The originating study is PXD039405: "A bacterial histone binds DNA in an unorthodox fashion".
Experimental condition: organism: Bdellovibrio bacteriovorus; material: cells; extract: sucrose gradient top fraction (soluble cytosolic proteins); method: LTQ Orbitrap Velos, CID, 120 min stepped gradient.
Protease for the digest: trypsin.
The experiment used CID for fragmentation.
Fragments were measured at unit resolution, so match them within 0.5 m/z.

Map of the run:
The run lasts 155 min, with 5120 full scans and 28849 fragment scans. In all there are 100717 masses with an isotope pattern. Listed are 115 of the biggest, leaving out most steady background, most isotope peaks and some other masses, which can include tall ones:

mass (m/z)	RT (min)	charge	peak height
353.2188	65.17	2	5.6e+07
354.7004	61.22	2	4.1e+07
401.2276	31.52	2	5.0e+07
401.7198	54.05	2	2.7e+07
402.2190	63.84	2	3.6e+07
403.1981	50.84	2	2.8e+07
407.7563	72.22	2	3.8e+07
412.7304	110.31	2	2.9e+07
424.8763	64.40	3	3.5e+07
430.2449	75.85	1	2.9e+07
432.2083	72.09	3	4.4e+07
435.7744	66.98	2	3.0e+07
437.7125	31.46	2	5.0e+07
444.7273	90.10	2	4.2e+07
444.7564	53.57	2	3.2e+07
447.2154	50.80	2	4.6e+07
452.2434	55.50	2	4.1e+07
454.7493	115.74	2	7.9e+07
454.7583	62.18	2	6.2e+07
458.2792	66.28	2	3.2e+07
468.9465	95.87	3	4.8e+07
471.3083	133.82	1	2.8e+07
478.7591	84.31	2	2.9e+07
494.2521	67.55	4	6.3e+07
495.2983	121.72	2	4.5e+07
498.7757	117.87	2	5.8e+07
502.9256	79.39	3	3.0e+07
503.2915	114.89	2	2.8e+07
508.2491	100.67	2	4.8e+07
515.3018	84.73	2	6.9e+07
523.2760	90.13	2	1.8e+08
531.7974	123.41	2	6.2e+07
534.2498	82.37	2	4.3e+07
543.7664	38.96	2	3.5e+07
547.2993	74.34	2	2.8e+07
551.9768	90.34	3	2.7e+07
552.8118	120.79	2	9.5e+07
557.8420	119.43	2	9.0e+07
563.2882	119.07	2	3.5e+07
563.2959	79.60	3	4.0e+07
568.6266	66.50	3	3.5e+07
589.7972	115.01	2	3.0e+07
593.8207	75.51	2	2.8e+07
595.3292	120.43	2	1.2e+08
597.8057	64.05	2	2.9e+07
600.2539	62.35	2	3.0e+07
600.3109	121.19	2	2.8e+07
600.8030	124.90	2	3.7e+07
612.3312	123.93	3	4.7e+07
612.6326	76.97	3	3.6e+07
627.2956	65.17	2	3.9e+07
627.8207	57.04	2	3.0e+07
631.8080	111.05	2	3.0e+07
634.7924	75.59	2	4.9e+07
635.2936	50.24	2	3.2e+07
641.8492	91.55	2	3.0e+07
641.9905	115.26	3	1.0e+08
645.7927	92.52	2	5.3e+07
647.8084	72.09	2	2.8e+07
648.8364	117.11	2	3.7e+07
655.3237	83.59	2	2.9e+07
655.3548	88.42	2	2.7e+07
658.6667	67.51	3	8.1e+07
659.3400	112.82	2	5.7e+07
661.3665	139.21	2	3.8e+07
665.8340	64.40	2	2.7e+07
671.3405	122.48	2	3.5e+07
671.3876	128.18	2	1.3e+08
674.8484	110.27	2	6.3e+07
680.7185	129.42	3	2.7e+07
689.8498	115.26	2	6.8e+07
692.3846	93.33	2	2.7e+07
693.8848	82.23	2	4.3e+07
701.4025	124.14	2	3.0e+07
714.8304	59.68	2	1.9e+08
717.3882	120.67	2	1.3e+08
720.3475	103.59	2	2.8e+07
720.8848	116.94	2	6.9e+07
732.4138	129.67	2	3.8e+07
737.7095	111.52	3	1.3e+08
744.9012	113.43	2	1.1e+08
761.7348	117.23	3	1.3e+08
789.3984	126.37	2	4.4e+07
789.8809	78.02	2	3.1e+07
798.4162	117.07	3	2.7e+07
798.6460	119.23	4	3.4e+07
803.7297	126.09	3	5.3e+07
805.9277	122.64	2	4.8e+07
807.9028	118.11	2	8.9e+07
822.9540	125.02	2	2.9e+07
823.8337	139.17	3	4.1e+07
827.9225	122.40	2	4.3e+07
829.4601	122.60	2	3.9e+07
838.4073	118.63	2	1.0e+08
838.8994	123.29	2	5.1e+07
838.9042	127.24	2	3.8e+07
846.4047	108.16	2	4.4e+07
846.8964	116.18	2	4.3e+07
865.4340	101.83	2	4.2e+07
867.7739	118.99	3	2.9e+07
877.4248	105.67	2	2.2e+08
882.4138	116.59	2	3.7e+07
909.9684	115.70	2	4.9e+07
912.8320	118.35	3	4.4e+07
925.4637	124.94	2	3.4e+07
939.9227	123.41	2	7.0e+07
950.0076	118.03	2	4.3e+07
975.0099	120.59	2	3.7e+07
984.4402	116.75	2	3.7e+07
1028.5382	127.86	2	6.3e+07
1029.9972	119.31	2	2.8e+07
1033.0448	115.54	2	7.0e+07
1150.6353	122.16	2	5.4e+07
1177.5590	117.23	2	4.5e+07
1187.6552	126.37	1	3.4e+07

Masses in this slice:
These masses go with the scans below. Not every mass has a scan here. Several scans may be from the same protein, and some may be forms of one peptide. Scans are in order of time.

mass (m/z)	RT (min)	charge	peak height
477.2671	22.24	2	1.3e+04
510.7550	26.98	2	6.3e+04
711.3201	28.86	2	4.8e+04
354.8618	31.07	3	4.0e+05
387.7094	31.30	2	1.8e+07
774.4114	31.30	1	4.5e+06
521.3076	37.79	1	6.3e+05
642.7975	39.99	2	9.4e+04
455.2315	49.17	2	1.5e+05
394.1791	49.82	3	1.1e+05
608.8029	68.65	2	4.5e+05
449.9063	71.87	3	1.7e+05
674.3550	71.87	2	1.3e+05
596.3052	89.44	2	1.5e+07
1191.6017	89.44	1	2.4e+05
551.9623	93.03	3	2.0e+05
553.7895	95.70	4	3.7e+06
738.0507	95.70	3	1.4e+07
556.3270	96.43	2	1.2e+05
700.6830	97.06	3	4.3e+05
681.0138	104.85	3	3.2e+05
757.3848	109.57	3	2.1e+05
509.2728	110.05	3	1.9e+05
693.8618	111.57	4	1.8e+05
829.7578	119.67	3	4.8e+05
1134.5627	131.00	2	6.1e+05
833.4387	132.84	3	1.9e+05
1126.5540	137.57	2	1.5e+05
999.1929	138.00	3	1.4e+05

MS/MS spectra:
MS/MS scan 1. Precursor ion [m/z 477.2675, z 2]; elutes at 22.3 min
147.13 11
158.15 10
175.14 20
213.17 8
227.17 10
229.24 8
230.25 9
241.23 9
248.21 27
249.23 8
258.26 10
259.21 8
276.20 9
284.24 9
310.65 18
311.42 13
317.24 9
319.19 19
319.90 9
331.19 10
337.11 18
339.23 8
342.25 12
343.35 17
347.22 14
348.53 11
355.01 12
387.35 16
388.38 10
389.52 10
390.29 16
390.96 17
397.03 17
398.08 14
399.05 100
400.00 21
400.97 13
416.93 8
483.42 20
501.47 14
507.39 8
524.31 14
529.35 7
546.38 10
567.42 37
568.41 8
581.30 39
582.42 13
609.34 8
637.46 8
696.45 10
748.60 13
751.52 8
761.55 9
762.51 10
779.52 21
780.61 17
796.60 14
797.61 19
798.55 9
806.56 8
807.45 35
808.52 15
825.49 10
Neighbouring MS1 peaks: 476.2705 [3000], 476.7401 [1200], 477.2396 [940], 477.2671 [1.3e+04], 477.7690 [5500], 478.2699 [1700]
Likeliest peptide: RTEHLAAR - confident
Source protein: NOL1/NOP2/Sun domain family member 4 (Bd1019, Q6MP46)
Ions assigned: 158.15 is y1-NH3, 175.14 is y1, 229.24 is y2-NH3, 230.25 is a2, 241.23 is b2-NH3, 258.26 is b2, 284.24 is y5++, 317.24 is y3, 387.35 is b3, 399.05 is y7++, 524.31 is b4, 567.42 is y5, 568.41 is y5 isotope, 609.34 is a5, 637.46 is b5, 696.45 is y6, 751.52 is a7, 761.55 is b7-H2O, 762.51 is b7-NH3, 779.52 is b7, 797.61 is y7, 798.55 is y7 isotope

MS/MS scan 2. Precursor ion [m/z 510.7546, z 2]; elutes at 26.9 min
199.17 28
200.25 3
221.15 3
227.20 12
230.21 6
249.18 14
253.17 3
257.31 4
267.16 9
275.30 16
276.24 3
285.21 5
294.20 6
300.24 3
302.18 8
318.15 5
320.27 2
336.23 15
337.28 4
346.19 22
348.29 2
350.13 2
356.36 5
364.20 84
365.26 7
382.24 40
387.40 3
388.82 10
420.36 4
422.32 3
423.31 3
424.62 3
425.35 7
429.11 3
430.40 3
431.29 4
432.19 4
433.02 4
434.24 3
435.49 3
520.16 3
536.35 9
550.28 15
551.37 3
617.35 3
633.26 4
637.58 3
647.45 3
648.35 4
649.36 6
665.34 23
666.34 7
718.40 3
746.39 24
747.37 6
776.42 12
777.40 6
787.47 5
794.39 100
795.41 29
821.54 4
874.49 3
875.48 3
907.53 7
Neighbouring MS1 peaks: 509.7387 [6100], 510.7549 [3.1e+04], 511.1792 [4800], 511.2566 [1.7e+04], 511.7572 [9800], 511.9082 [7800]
Likeliest peptide: LIEDC[Carbamidomethyl]DKK - confident
Source protein: ABC transporter, ATP-binding protein (Bd3566, Q6MHH8)
Ions assigned: 199.17 is a2, 227.20 is b2, 257.31 is y2-H2O, 275.30 is y2, 356.36 is b3, 388.82 is y6-H2O++, 550.28 is y4, 551.37 is y4 isotope, 648.35 is y5-NH3, 665.34 is y5, 666.34 is y5 isotope, 718.40 is a6, 746.39 is b6, 747.37 is b6 isotope, 776.42 is y6-H2O, 794.39 is y6, 795.41 is y6 isotope, 874.49 is b7, 907.53 is y7

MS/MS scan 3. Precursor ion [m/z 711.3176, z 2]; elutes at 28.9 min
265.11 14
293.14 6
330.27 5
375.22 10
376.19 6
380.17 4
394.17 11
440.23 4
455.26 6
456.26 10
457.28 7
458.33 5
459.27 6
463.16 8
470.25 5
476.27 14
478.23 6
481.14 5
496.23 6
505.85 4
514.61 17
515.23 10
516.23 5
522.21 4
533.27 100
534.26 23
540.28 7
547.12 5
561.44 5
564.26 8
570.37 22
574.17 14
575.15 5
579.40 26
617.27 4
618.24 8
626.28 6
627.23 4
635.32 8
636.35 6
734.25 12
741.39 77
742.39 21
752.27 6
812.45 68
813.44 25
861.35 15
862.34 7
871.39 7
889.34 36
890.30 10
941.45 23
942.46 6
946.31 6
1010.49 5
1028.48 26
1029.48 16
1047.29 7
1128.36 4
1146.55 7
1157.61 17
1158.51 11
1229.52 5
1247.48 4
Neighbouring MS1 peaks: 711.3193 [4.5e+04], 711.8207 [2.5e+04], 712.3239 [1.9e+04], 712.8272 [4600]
Likeliest peptide: not identified

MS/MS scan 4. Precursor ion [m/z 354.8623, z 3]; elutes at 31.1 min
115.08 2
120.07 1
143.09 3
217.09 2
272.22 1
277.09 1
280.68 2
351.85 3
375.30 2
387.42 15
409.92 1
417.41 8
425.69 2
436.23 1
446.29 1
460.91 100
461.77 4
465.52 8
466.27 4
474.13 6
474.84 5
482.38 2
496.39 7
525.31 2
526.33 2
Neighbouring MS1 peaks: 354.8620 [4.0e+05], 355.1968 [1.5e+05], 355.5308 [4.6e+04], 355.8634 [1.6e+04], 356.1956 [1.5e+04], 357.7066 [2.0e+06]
Likeliest peptide: AAFAAAK[Carbamidomethyl]AER - likely
Source protein: Small ribosomal subunit protein bS6 (rpsF, Q6MRP3), if the peptide is right
Ions assigned: 115.08 is a2, 143.09 is b2, 351.85 is y6++, 387.42 is y7++, 460.91 is y8++, 496.39 is y9++

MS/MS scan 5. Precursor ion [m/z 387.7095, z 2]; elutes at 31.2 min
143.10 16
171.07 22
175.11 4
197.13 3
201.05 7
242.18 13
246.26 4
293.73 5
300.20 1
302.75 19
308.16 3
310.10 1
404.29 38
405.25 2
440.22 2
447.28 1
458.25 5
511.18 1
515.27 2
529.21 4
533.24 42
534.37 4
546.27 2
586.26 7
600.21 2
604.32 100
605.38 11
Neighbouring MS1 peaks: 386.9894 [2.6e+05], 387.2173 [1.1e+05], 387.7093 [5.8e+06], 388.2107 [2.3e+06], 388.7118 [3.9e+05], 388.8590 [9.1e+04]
Likeliest peptide: GLAESAAR - confident
Source protein: Small ribosomal subunit protein bS6 (rpsF, Q6MRP3)
Ions assigned: 143.10 is a2, 171.07 is b2, 175.11 is y1, 242.18 is b3, 246.26 is y2, 293.73 is y6-H2O++, 300.20 is y3-NH3, 302.75 is y6++, 404.29 is y4, 405.25 is y4 isotope, 440.22 is b5-H2O, 458.25 is b5, 515.27 is y5-H2O, 529.21 is b6, 533.24 is y5, 534.37 is y5 isotope, 586.26 is y6-H2O, 604.32 is y6, 605.38 is y6 isotope

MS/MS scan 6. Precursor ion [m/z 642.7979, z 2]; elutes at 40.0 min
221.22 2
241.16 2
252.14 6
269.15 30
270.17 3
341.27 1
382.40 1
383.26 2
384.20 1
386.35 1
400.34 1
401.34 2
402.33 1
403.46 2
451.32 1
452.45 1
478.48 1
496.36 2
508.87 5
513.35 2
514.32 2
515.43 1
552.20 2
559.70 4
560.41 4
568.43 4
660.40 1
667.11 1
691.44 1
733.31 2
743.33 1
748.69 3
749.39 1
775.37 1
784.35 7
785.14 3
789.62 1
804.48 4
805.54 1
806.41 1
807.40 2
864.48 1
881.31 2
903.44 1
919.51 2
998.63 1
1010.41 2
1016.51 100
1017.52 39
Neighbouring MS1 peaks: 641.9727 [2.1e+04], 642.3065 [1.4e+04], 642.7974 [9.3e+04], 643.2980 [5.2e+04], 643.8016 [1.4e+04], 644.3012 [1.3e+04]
Likeliest peptide: MHPDASLEEQK - confident
Source protein: Small ribosomal subunit protein bS6 (rpsF, Q6MRP3)
Ions assigned: 252.14 is b2-NH3, 269.15 is b2, 508.87 is y9++, 568.43 is y10-H2O++, 804.48 is y7, 805.54 is y7 isotope, 881.31 is b8, 919.51 is y8, 1010.41 is b9, 1016.51 is y9, 1017.52 is y9 isotope

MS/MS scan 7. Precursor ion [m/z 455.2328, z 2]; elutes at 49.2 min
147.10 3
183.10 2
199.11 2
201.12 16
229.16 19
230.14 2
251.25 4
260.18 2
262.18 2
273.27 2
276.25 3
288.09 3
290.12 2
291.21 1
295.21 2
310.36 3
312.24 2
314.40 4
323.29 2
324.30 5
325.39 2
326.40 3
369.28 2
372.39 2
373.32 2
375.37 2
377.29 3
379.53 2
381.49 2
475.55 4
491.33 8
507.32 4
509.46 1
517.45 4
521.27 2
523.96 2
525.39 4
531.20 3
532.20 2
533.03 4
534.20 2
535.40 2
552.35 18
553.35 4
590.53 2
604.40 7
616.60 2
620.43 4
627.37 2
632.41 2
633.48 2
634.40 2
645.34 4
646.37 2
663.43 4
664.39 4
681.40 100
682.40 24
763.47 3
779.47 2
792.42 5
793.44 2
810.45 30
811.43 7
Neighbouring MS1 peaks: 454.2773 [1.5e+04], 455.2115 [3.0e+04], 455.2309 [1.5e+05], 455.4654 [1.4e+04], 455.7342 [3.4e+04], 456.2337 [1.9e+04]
Likeliest peptide: VEEYLEK - probable
Source protein: ABC transporter, ATP-binding protein (Bd3566, Q6MHH8)
Ions assigned: 147.10 is y1, 201.12 is a2, 229.16 is b2, 276.25 is y2, 535.40 is y4-NH3, 552.35 is y4, 553.35 is y4 isotope, 634.40 is b5, 663.43 is y5-H2O, 681.40 is y5, 682.40 is y5 isotope, 763.47 is b6, 792.42 is y6-H2O, 810.45 is y6, 811.43 is y6 isotope

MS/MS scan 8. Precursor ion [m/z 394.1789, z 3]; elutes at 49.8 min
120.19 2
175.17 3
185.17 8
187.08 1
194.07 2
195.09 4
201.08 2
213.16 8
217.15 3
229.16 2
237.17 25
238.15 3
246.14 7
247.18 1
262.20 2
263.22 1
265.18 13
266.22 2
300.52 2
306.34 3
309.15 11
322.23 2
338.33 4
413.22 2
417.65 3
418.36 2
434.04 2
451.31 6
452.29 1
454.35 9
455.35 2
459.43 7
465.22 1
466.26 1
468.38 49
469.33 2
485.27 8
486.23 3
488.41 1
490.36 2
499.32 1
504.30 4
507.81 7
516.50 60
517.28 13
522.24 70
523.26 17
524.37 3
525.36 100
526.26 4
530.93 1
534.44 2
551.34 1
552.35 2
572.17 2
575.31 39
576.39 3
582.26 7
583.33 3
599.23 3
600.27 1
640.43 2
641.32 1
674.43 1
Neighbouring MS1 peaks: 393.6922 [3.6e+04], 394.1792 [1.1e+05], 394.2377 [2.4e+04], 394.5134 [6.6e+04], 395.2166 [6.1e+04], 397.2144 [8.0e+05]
Likeliest peptide: MNTDHPFYR - confident
Source protein: NOL1/NOP2/Sun domain family member 4 (Bd1019, Q6MP46)
Ions assigned: 175.17 is y1, 246.14 is b2, 338.33 is y2, 417.65 is y6++, 468.38 is y7++, 485.27 is y3, 486.23 is y3 isotope, 516.50 is y8-H2O++, 525.36 is y8++, 599.23 is b5, 600.27 is b5 isotope

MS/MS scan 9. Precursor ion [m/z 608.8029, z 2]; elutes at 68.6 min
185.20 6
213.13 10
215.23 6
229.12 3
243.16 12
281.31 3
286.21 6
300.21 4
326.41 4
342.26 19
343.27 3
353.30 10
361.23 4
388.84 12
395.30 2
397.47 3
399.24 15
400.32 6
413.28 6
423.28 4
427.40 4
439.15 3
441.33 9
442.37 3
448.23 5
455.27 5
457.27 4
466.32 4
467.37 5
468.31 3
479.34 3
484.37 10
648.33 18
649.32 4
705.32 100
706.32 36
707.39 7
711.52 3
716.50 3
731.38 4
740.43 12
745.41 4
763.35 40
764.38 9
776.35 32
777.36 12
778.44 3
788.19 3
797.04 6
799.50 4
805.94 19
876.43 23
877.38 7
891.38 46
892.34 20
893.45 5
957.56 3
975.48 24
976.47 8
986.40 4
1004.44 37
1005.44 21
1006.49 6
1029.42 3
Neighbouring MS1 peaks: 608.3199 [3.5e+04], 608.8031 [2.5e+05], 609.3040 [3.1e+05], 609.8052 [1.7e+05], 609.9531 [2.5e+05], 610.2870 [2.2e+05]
Likeliest peptide: VLLDAPC[Carbamidomethyl]SGER - confident
Source protein: NOL1/NOP2/Sun domain family member 4 (Bd1019, Q6MP46)
Ions assigned: 185.20 is a2, 213.13 is b2, 286.21 is y2-H2O, 353.30 is y6++, 361.23 is y3, 388.84 is y7++, 413.28 is a4, 423.28 is b4-H2O, 441.33 is b4, 442.37 is b4 isotope, 448.23 is y4, 484.37 is a5, 705.32 is y6, 706.32 is y6 isotope, 776.35 is y7, 777.36 is y7 isotope, 891.38 is y8, 892.34 is y8 isotope, 986.40 is y9-H2O, 1004.44 is y9, 1005.44 is y9 isotope

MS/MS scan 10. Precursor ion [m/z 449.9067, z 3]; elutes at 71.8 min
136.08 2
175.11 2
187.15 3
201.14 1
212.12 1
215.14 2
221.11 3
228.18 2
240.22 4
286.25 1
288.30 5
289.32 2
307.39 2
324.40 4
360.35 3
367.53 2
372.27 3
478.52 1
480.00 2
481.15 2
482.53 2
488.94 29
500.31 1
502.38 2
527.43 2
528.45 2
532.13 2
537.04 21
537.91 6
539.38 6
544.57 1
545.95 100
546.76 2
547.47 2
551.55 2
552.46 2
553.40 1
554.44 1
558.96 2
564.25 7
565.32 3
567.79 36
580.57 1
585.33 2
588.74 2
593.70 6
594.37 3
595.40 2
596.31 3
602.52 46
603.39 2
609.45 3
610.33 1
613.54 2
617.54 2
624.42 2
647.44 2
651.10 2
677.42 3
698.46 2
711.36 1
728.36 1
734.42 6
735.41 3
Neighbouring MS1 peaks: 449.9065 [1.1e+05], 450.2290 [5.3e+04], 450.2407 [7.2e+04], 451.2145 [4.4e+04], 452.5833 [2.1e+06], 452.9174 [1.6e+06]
Likeliest peptide: GSINSLETWGKR - confident
Source protein: Small ribosomal subunit protein bS6 (rpsF, Q6MRP3)
Ions assigned: 175.11 is y1, 240.22 is b3-H2O, 360.35 is y3, 372.27 is b4, 488.94 is y8++, 537.04 is y9-H2O++, 545.95 is y9++, 602.52 is y10++

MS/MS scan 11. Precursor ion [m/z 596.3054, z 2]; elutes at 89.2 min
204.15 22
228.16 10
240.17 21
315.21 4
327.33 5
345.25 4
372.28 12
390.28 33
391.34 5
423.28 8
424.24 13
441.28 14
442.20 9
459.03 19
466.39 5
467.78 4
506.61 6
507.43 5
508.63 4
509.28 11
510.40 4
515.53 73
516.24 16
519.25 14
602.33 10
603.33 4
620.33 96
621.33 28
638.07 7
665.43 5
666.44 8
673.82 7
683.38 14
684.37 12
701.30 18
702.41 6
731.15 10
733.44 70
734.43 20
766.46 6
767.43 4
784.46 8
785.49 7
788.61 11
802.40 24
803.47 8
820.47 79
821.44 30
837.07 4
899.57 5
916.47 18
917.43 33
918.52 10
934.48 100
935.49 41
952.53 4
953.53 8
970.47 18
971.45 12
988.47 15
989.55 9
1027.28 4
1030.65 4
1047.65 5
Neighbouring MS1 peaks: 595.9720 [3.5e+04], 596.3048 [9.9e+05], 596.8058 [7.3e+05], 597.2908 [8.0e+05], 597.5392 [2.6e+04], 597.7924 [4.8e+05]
Against scan 10, the neutral mass is about 156.10 Da lighter. Shared peaks include that scan's b4. Moved by the same mass, divided by the ion's charge: scan 10's y3 to 204.15 (y2 here), y9++ to 467.78 (y8++ here).
Likeliest peptide: GSINSLETWGK - confident
Source protein: Small ribosomal subunit protein bS6 (rpsF, Q6MRP3)
Ions assigned: 204.15 is y2, 240.17 is b3-H2O, 372.28 is b4, 390.28 is y3, 391.34 is y3 isotope, 441.28 is b5-H2O, 467.78 is y8++, 515.53 is y9-H2O++, 602.33 is y5-H2O, 620.33 is y5, 621.33 is y5 isotope, 683.38 is b7-H2O, 701.30 is b7, 702.41 is b7 isotope, 733.44 is y6, 734.43 is y6 isotope, 784.46 is b8-H2O, 802.40 is b8, 803.47 is b8 isotope, 820.47 is y7, 821.44 is y7 isotope, 916.47 is y8-H2O, 917.43 is y8-NH3, 918.52 is y8-NH3 isotope, 934.48 is y8, 935.49 is y8 isotope, 970.47 is b9-H2O, 988.47 is b9, 989.55 is b9 isotope, 1047.65 is y9

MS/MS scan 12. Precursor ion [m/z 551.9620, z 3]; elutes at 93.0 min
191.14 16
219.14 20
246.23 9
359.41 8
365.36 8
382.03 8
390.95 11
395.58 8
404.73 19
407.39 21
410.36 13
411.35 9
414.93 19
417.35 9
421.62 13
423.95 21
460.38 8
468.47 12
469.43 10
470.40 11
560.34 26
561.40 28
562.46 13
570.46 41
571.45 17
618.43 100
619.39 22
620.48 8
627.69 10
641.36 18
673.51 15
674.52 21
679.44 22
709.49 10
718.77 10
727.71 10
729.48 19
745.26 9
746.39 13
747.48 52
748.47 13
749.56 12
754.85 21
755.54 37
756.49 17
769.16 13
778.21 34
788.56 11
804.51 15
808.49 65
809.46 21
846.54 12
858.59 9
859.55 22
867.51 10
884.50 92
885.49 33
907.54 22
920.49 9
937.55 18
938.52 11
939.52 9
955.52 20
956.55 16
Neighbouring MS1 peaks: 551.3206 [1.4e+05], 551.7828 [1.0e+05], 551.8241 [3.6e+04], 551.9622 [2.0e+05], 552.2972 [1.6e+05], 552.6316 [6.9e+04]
Likeliest peptide: VTDHILEVESGDIVK - confident
Source protein: ABC transporter, ATP-binding protein (Bd3566, Q6MHH8)
Ions assigned: 246.23 is y2, 359.41 is y3, 404.73 is b7++, 423.95 is y8++, 618.43 is y6, 619.39 is y6 isotope, 679.44 is b6, 727.71 is y13++, 747.48 is y7, 748.47 is y7 isotope, 778.21 is y14++, 808.49 is b7, 809.46 is b7 isotope, 846.54 is y8, 907.54 is b8

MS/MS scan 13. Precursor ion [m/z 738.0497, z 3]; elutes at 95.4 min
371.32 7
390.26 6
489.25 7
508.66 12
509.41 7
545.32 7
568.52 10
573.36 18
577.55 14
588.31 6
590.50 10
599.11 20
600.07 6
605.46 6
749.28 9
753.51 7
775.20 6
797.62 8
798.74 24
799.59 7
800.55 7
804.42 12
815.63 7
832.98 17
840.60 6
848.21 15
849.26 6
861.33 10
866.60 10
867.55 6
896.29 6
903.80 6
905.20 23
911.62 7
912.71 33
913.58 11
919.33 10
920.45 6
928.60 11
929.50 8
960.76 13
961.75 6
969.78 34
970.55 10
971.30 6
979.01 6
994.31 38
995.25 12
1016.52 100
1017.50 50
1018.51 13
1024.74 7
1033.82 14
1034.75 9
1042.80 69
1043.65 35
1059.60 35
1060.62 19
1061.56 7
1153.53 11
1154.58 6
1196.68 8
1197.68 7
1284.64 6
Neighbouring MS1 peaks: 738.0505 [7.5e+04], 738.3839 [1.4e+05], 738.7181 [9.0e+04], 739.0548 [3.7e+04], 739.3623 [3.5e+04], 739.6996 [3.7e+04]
Against scan 6, the neutral mass is about 927.55 Da heavier. The peaks in common include that scan's y7, y8, y9 and y9++. Shifted by that mass: scan 6's b2 to 1196.68 (b10 here).
Likeliest peptide: KPYEVVVLMHPDASLEEQK - confident
Source protein: Small ribosomal subunit protein bS6 (rpsF, Q6MRP3)
Ions assigned: 371.32 is b3-H2O, 508.66 is y9++, 568.52 is y10-H2O++, 577.55 is y10++, 599.11 is b10++, 749.28 is y13++, 798.74 is y14++, 804.42 is y7, 840.60 is b15++, 848.21 is y15++, 905.20 is b16++, 911.62 is b8-NH3, 912.71 is y16++, 919.33 is y8, 920.45 is y8 isotope, 928.60 is b8, 929.50 is b8 isotope, 969.78 is b17++, 994.31 is y17++, 1016.52 is y9, 1017.50 is y9 isotope, 1033.82 is b18++ or y18-H2O++, 1042.80 is y18++, 1059.60 is b9, 1060.62 is b9 isotope, 1153.53 is y10, 1154.58 is y10 isotope, 1196.68 is b10, 1197.68 is b10 isotope, 1284.64 is y11

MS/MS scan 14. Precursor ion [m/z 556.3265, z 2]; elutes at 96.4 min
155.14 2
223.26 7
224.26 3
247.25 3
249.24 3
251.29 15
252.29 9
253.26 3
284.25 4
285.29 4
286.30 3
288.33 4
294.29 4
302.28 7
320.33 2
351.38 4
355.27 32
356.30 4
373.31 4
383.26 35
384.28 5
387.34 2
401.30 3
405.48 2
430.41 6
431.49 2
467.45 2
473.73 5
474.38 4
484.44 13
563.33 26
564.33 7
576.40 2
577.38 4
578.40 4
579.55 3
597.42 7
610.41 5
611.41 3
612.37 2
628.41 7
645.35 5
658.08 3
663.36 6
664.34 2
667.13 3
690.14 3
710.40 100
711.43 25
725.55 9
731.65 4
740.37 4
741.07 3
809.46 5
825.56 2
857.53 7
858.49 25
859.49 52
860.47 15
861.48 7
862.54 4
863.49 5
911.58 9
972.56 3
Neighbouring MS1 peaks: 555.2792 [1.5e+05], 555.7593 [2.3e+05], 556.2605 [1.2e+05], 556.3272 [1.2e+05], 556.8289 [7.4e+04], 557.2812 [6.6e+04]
Likeliest peptide: SLGEQIPLVR - probable
Source protein: ABC transporter, ATP-binding protein (Bd3566, Q6MHH8)
Ions assigned: 467.45 is y4-NH3, 484.44 is y4, 597.42 is y5, 610.41 is b6-H2O, 628.41 is b6, 725.55 is y6, 911.58 is y8

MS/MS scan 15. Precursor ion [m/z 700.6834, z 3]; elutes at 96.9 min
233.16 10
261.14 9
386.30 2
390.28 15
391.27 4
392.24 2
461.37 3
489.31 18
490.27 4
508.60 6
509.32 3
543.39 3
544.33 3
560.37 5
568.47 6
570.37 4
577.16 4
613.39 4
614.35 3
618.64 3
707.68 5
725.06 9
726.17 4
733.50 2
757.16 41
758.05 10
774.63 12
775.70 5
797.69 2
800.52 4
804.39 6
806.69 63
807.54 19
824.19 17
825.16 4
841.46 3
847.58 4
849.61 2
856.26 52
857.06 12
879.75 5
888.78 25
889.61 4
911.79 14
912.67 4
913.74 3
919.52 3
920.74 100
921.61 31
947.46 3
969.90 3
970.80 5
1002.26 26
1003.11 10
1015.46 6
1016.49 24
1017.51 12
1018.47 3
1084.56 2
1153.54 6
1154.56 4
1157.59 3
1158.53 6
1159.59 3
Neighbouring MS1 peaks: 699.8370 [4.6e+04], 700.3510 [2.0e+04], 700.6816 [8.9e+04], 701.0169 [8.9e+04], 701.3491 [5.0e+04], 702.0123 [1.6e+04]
Relative to scan 13, this peptide measures about 112.10 Da lighter. The peaks in common include that scan's y7, y9 and y10. Shifted by that mass, divided by the ion's charge: that scan's b9 to 947.46 (b8 here), b10 to 1084.56 (b9 here), y16++ to 856.26 (y15++ here).
Likeliest peptide: PYEVVVLM[Oxidation]HPDASLEEQK - confident
Source protein: Small ribosomal subunit protein bS6 (rpsF, Q6MRP3)
Ions assigned: 233.16 is a2, 261.14 is b2, 386.30 is y3-H2O, 390.28 is b3, 391.27 is b3 isotope, 489.31 is b4, 490.27 is b4 isotope, 570.37 is b5-H2O, 733.50 is y6, 757.16 is y13++, 800.52 is b7, 804.39 is y7, 806.69 is y14++, 856.26 is y15++, 920.74 is y16++, 947.46 is b8, 1002.26 is y17++, 1016.49 is y9, 1017.51 is y9 isotope, 1084.56 is b9, 1153.54 is y10, 1154.56 is y10 isotope

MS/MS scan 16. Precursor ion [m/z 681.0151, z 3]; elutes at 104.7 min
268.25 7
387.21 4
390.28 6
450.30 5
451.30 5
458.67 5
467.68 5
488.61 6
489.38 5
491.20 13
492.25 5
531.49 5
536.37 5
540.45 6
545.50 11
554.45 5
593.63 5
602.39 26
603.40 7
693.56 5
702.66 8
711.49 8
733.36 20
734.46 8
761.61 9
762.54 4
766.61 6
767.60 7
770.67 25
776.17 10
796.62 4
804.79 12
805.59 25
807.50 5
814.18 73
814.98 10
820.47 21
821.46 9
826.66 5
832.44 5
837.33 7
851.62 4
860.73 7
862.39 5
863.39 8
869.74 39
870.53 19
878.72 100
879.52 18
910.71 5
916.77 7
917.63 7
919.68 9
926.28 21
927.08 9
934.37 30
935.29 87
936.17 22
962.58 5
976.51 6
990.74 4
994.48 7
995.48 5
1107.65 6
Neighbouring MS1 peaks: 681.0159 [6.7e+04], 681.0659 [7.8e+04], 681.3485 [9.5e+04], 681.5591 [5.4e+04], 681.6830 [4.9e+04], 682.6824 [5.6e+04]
Relative to scan 11, the neutral mass is about 849.43 Da heavier. Recurring here: scan 11's y3, y6, y7 and y8.
Likeliest peptide: ATIESYK[Carbamidomethyl]GSINSLETWGK - likely
Source protein: Small ribosomal subunit protein bS6 (rpsF, Q6MRP3), if the peptide is right
Ions assigned: 390.28 is y3, 491.20 is y4, 492.25 is y4 isotope, 545.50 is b10-H2O++, 554.45 is b10++, 602.39 is b11-H2O++ or y5-H2O, 711.49 is b13++, 733.36 is y6, 734.46 is y6 isotope, 770.67 is y13++, 776.17 is b14++, 814.18 is y14++, 820.47 is y7, 821.46 is y7 isotope, 832.44 is b7-H2O, 869.74 is y15-H2O++ or y15-NH3++, 878.72 is y15++, 919.68 is b16++, 934.37 is y8, 935.29 is y16++, 994.48 is b9, 995.48 is b9 isotope, 1107.65 is b10

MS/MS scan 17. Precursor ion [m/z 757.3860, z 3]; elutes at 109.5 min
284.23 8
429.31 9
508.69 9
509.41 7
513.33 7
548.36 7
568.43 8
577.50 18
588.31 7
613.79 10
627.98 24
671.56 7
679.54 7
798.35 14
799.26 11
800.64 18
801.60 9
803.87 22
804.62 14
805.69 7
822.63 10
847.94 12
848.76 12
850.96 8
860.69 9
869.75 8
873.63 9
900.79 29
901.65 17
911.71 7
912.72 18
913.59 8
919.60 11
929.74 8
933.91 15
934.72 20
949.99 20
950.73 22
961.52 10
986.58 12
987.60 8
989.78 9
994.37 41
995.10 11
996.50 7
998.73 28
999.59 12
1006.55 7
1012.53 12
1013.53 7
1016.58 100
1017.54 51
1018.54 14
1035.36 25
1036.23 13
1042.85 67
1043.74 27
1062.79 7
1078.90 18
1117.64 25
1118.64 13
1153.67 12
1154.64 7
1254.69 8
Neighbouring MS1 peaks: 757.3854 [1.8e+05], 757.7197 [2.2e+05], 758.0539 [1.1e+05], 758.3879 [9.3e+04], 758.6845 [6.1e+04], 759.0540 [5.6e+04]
Compared with scan 13, the neutral mass is about 58.01 Da heavier. Shared peaks include scan 13's y9++, y10, y10++, y14++, y15++, y16++, y17++ and y18++. Shifted by that mass, divided by the ion's charge: that scan's b8 to 986.58, b9 to 1117.64, b10 to 1254.69, b10++ to 627.98, b15++ to 869.75.
Likeliest peptide: K[Carboxymethyl]PYEVVVLMHPDASLEEQK - likely
Source protein: Small ribosomal subunit protein bS6 (rpsF, Q6MRP3), if the peptide is right
Ions assigned: 284.23 is b2, 429.31 is b3-H2O or y11+++, 508.69 is y9++, 548.36 is a4, 577.50 is y10++, 627.98 is b10++, 798.35 is y14++, 804.62 is y7, 805.69 is y7 isotope, 847.94 is y15++, 860.69 is b15-H2O++, 869.75 is b15++, 873.63 is b7, 912.72 is y16++, 919.60 is y8, 933.91 is b16++, 986.58 is b8, 987.60 is b8 isotope, 989.78 is b17-H2O++, 994.37 is y17++, 998.73 is b17++, 1016.58 is y9, 1017.54 is y9 isotope, 1042.85 is y18++, 1062.79 is b18++, 1117.64 is b9, 1118.64 is b9 isotope, 1153.67 is y10, 1154.64 is y10 isotope, 1254.69 is b10

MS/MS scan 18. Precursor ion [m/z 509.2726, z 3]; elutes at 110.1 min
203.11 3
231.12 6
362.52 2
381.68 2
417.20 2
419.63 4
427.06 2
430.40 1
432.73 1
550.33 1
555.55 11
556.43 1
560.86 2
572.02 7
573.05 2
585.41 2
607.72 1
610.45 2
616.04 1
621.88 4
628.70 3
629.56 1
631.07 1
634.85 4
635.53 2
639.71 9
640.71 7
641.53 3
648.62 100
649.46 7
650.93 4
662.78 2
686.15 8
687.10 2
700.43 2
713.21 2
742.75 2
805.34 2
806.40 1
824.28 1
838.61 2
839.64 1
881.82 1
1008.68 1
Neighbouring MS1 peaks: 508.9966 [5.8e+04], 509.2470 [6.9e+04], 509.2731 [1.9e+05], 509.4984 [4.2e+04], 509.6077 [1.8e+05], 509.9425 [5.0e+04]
Likeliest peptide: TEWTGIDIVNLHK - confident
Source protein: Uncharacterized protein (Bd3241, Q6MIC3)
Ions assigned: 203.11 is a2, 231.12 is b2, 362.52 is y6++, 417.20 is b3, 419.63 is y7++, 555.55 is y10++, 610.45 is y5, 621.88 is b11++, 639.71 is y11-H2O++, 648.62 is y11++, 713.21 is y12++

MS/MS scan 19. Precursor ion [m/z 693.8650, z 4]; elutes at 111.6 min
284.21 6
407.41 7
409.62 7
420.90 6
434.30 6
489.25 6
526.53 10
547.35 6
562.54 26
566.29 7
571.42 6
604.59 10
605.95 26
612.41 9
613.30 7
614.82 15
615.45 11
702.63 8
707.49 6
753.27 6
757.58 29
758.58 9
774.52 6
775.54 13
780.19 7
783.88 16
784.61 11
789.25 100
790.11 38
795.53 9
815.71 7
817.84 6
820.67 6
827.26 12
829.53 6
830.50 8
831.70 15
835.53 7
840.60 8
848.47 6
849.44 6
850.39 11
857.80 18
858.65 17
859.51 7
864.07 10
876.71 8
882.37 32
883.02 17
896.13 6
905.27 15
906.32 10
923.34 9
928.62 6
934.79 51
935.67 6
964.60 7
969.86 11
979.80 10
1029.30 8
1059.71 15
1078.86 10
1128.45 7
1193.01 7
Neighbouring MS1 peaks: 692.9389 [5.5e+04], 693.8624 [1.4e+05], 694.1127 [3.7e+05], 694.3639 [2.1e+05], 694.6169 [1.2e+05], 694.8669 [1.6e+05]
Relative to scan 13, this peptide measures about 560.30 Da heavier. Shared peaks include scan 13's b8, b9, b15++, b16++ and b17++. Moved by the same mass, divided by the ion's charge: that scan's y9++ to 789.25 (y13++ here), y10++ to 857.80 (y14++ here), y13++ to 1029.30 (y17++ here), y14++ to 1078.86 (y18++ here).
Likeliest peptide: KPYEVVVLMHPDASLEEQK[Carbamidomethyl]DLFK - likely or KPYEVVVLMHPDASLEEQKD[Carbamidomethyl]LFK - unlikely
Source protein: Small ribosomal subunit protein bS6 (rpsF, Q6MRP3), if the peptide is right
Ions assigned for the first candidate: 407.41 is y3, 526.53 is y13+++, 547.35 is y8++, 707.49 is y5, 783.88 is b14++, 789.25 is y13++, 795.53 is y20+++, 827.26 is b21+++, 831.70 is b15-H2O++, 835.53 is y6, 840.60 is b15++, 857.80 is y14++, 882.37 is y22+++, 905.27 is b16++, 923.34 is y15++, 928.62 is b8, 964.60 is y7, 969.86 is b17++, 979.80 is y16++, 1029.30 is y17++, 1059.71 is b9, 1078.86 is y18++

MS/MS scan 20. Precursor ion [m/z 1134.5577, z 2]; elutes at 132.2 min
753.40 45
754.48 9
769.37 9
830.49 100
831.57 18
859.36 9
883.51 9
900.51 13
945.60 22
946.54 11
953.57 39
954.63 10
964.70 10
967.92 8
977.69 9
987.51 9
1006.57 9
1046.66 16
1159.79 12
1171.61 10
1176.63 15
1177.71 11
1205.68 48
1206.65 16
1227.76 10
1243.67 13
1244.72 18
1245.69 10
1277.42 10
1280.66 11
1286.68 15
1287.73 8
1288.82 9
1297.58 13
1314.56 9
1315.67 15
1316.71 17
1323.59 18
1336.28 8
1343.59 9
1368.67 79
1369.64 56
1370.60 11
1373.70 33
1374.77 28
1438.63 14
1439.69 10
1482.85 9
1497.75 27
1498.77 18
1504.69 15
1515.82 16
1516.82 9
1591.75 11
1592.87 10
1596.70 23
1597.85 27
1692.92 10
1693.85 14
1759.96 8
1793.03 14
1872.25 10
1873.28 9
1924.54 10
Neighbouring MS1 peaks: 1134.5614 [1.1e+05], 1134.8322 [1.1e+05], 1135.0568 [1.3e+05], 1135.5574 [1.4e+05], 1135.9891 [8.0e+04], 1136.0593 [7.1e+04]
Likeliest peptide: NSDELLDIYIM[Oxidation]DPASVMVAR - probable or TTIFLTSMSDFATVNEIYSK - unlikely
Source protein: NOL1/NOP2/Sun domain family member 4 (Bd1019, Q6MP46)
Ions assigned for the first candidate: 769.37 is b7-H2O, 830.49 is y8, 831.57 is y8 isotope, 883.51 is b8-NH3, 900.51 is b8, 945.60 is y9, 946.54 is y9 isotope, 1176.63 is b10, 1177.71 is b10 isotope, 1205.68 is y11, 1206.65 is y11 isotope, 1323.59 is b11, 1368.67 is y12, 1369.64 is y12 isotope, 1438.63 is b12, 1439.69 is b12 isotope, 1596.70 is y14, 1597.85 is y14 isotope, 1693.85 is b15

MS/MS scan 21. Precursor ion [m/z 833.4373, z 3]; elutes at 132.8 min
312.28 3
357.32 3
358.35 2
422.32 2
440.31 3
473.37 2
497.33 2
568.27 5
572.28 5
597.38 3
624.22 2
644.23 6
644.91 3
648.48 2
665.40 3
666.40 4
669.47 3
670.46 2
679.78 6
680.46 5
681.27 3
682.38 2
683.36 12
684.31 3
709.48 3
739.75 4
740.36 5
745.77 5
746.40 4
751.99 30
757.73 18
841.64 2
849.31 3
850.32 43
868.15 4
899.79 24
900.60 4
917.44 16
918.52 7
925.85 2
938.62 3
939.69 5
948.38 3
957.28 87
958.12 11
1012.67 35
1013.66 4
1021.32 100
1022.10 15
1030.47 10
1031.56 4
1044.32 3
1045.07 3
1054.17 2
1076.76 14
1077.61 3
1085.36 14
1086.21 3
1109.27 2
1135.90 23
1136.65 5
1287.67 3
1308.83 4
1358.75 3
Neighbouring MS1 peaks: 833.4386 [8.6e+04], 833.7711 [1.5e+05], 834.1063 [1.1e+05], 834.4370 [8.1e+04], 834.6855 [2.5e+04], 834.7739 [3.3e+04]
Likeliest peptide: EVTQQDVLNIAGSLLFSGENVHK - confident
Source protein: ABC transporter, ATP-binding protein (Bd3566, Q6MHH8)
Ions assigned: 440.31 is b4-H2O, 497.33 is y4, 568.27 is b5-H2O, 665.40 is y6-H2O, 679.78 is y13++, 683.36 is y6, 757.73 is y21+++, 850.32 is y16++, 899.79 is y17++ or b17-H2O++, 917.44 is y8, 918.52 is y8 isotope, 957.28 is y18++, 1021.32 is y19++, 1030.47 is y9, 1031.56 is y9 isotope, 1085.36 is y20++, 1135.90 is y21++, 1287.67 is y12, 1358.75 is y13

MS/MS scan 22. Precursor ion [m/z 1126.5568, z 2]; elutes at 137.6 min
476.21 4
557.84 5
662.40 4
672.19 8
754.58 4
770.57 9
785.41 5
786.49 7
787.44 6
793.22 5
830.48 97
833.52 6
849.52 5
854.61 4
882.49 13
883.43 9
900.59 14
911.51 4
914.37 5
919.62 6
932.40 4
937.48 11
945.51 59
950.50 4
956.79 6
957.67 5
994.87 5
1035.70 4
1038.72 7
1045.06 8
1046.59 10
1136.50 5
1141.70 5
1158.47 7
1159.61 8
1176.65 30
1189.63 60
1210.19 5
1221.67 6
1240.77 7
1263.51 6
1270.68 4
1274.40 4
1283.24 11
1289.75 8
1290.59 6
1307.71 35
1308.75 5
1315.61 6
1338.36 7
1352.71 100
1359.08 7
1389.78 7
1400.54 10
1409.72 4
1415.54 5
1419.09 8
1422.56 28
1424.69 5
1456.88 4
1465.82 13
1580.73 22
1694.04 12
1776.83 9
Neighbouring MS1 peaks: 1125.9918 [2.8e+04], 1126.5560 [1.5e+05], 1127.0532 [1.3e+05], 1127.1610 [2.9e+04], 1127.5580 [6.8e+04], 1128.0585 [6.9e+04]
Against scan 20, this peptide measures about 16.00 Da lighter. The peaks in common include that scan's b8, b10, y8 and y9. Moved by the same mass: scan 20's b11 to 1307.71, b12 to 1422.56, y11 to 1189.63, y12 to 1352.71, y14 to 1580.73.
Likeliest peptide: NSDELLDIYIMDPASVMVAR - confident
Source protein: NOL1/NOP2/Sun domain family member 4 (Bd1019, Q6MP46)
Ions assigned: 476.21 is y4, 662.40 is y6, 830.48 is y8, 882.49 is b8-H2O, 900.59 is b8, 945.51 is y9, 1046.59 is b9-NH3, 1159.61 is b10-NH3, 1176.65 is b10, 1189.63 is y11, 1289.75 is b11-H2O, 1307.71 is b11, 1308.75 is b11 isotope, 1352.71 is y12, 1422.56 is b12, 1465.82 is y13, 1580.73 is y14, 1694.04 is y15, 1776.83 is b16

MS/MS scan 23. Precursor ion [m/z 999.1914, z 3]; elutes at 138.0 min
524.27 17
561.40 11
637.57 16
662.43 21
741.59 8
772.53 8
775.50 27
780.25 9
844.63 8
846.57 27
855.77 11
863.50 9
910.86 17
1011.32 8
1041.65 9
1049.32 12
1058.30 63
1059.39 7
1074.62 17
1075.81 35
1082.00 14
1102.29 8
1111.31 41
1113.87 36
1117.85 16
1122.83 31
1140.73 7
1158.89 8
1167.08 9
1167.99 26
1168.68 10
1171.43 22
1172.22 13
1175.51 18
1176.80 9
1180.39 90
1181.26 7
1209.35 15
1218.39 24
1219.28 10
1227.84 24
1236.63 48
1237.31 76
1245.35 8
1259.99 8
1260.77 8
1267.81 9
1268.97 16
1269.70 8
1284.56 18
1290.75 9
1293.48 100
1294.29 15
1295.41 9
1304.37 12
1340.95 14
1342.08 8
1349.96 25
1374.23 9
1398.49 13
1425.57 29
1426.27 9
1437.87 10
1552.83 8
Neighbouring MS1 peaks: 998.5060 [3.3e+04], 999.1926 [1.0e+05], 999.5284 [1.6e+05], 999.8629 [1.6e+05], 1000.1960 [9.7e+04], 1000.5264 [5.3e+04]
Likeliest peptide: SPLLLLDEPTNHLDFDTVEALTTALEK - confident
Source protein: ABC transporter, ATP-binding protein (Bd3566, Q6MHH8)
Ions assigned: 524.27 is b5, 561.40 is y5, 637.57 is b6, 662.43 is y6, 775.50 is y7, 780.25 is b14++, 844.63 is b15-H2O++, 846.57 is y8, 863.50 is b8-H2O, 910.86 is b16++, 1011.32 is b18++, 1058.30 is y19++, 1074.62 is y10, 1075.81 is b19++, 1102.29 is b20-H2O++, 1111.31 is b20++, 1122.83 is y20++, 1180.39 is y21++, 1209.35 is b22-H2O++, 1218.39 is b22++, 1236.63 is y22++, 1268.97 is b23++, 1290.75 is y12, 1293.48 is y23++, 1304.37 is b24++, 1349.96 is y24++, 1425.57 is b26++, 1437.87 is y13, 1552.83 is y14

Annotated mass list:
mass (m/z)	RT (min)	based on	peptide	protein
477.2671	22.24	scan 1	RTEHLAAR	NOL1/NOP2/Sun domain family member 4 (Q6MP46)
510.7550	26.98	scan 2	LIEDC[Carbamidomethyl]DKK	ABC transporter, ATP-binding protein (Q6MHH8)
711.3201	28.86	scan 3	unlabelled	-
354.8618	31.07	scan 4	AAFAAAK[Carbamidomethyl]AER (uncertain)	rpsF, if the peptide is right
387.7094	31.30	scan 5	GLAESAAR	rpsF
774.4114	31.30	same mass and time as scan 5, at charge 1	GLAESAAR	rpsF
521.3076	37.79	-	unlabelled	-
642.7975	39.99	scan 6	MHPDASLEEQK	rpsF
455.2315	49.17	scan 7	VEEYLEK	ABC transporter, ATP-binding protein (Q6MHH8)
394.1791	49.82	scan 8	MNTDHPFYR	NOL1/NOP2/Sun domain family member 4 (Q6MP46)
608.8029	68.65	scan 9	VLLDAPC[Carbamidomethyl]SGER	NOL1/NOP2/Sun domain family member 4 (Q6MP46)
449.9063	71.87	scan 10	GSINSLETWGKR	rpsF
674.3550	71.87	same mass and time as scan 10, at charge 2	GSINSLETWGKR	rpsF
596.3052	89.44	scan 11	GSINSLETWGK	rpsF
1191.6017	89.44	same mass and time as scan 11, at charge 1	GSINSLETWGK	rpsF
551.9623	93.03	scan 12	VTDHILEVESGDIVK	ABC transporter, ATP-binding protein (Q6MHH8)
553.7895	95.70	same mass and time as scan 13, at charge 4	KPYEVVVLMHPDASLEEQK	rpsF
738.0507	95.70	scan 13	KPYEVVVLMHPDASLEEQK	rpsF
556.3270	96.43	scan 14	SLGEQIPLVR	ABC transporter, ATP-binding protein (Q6MHH8)
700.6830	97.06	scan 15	PYEVVVLM[Oxidation]HPDASLEEQK	rpsF
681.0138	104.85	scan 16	ATIESYK[Carbamidomethyl]GSINSLETWGK (uncertain)	rpsF, if the peptide is right
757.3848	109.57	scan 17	K[Carboxymethyl]PYEVVVLMHPDASLEEQK (uncertain)	rpsF, if the peptide is right
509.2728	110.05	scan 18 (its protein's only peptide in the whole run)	TEWTGIDIVNLHK	Uncharacterized protein (Q6MIC3) (rests on one peptide)
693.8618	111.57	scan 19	KPYEVVVLMHPDASLEEQK[Carbamidomethyl]DLFK (uncertain)	rpsF, if the peptide is right
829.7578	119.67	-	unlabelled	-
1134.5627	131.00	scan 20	NSDELLDIYIM[Oxidation]DPASVMVAR	NOL1/NOP2/Sun domain family member 4 (Q6MP46)
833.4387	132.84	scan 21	EVTQQDVLNIAGSLLFSGENVHK	ABC transporter, ATP-binding protein (Q6MHH8)
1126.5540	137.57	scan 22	NSDELLDIYIMDPASVMVAR	NOL1/NOP2/Sun domain family member 4 (Q6MP46)
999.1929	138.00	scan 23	SPLLLLDEPTNHLDFDTVEALTTALEK	ABC transporter, ATP-binding protein (Q6MHH8)

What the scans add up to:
- Scans 1, 8, 9, 20 and 22: 4 peptides of NOL1/NOP2/Sun domain family member 4 (Bd1019, Q6MP46). These scans cover residues 1-9, 75-94, 178-188 and 204-211 of its 296 residues.
- Scans 2, 7, 12, 14, 21 and 23: 6 peptides of ABC transporter, ATP-binding protein (Bd3566, Q6MHH8). These scans cover residues 97-103, 195-209, 340-349, 388-410, 433-459 and 552-559 of its 622 residues.
- Scans 5, 6, 10, 11, 13 and 15: 6 peptides of Small ribosomal subunit protein bS6 (rpsF, Q6MRP3). These scans cover residues 8-26, 41-52 and 115-122 of its 152 residues. Scans 4, 16, 17 and 19 may belong here too.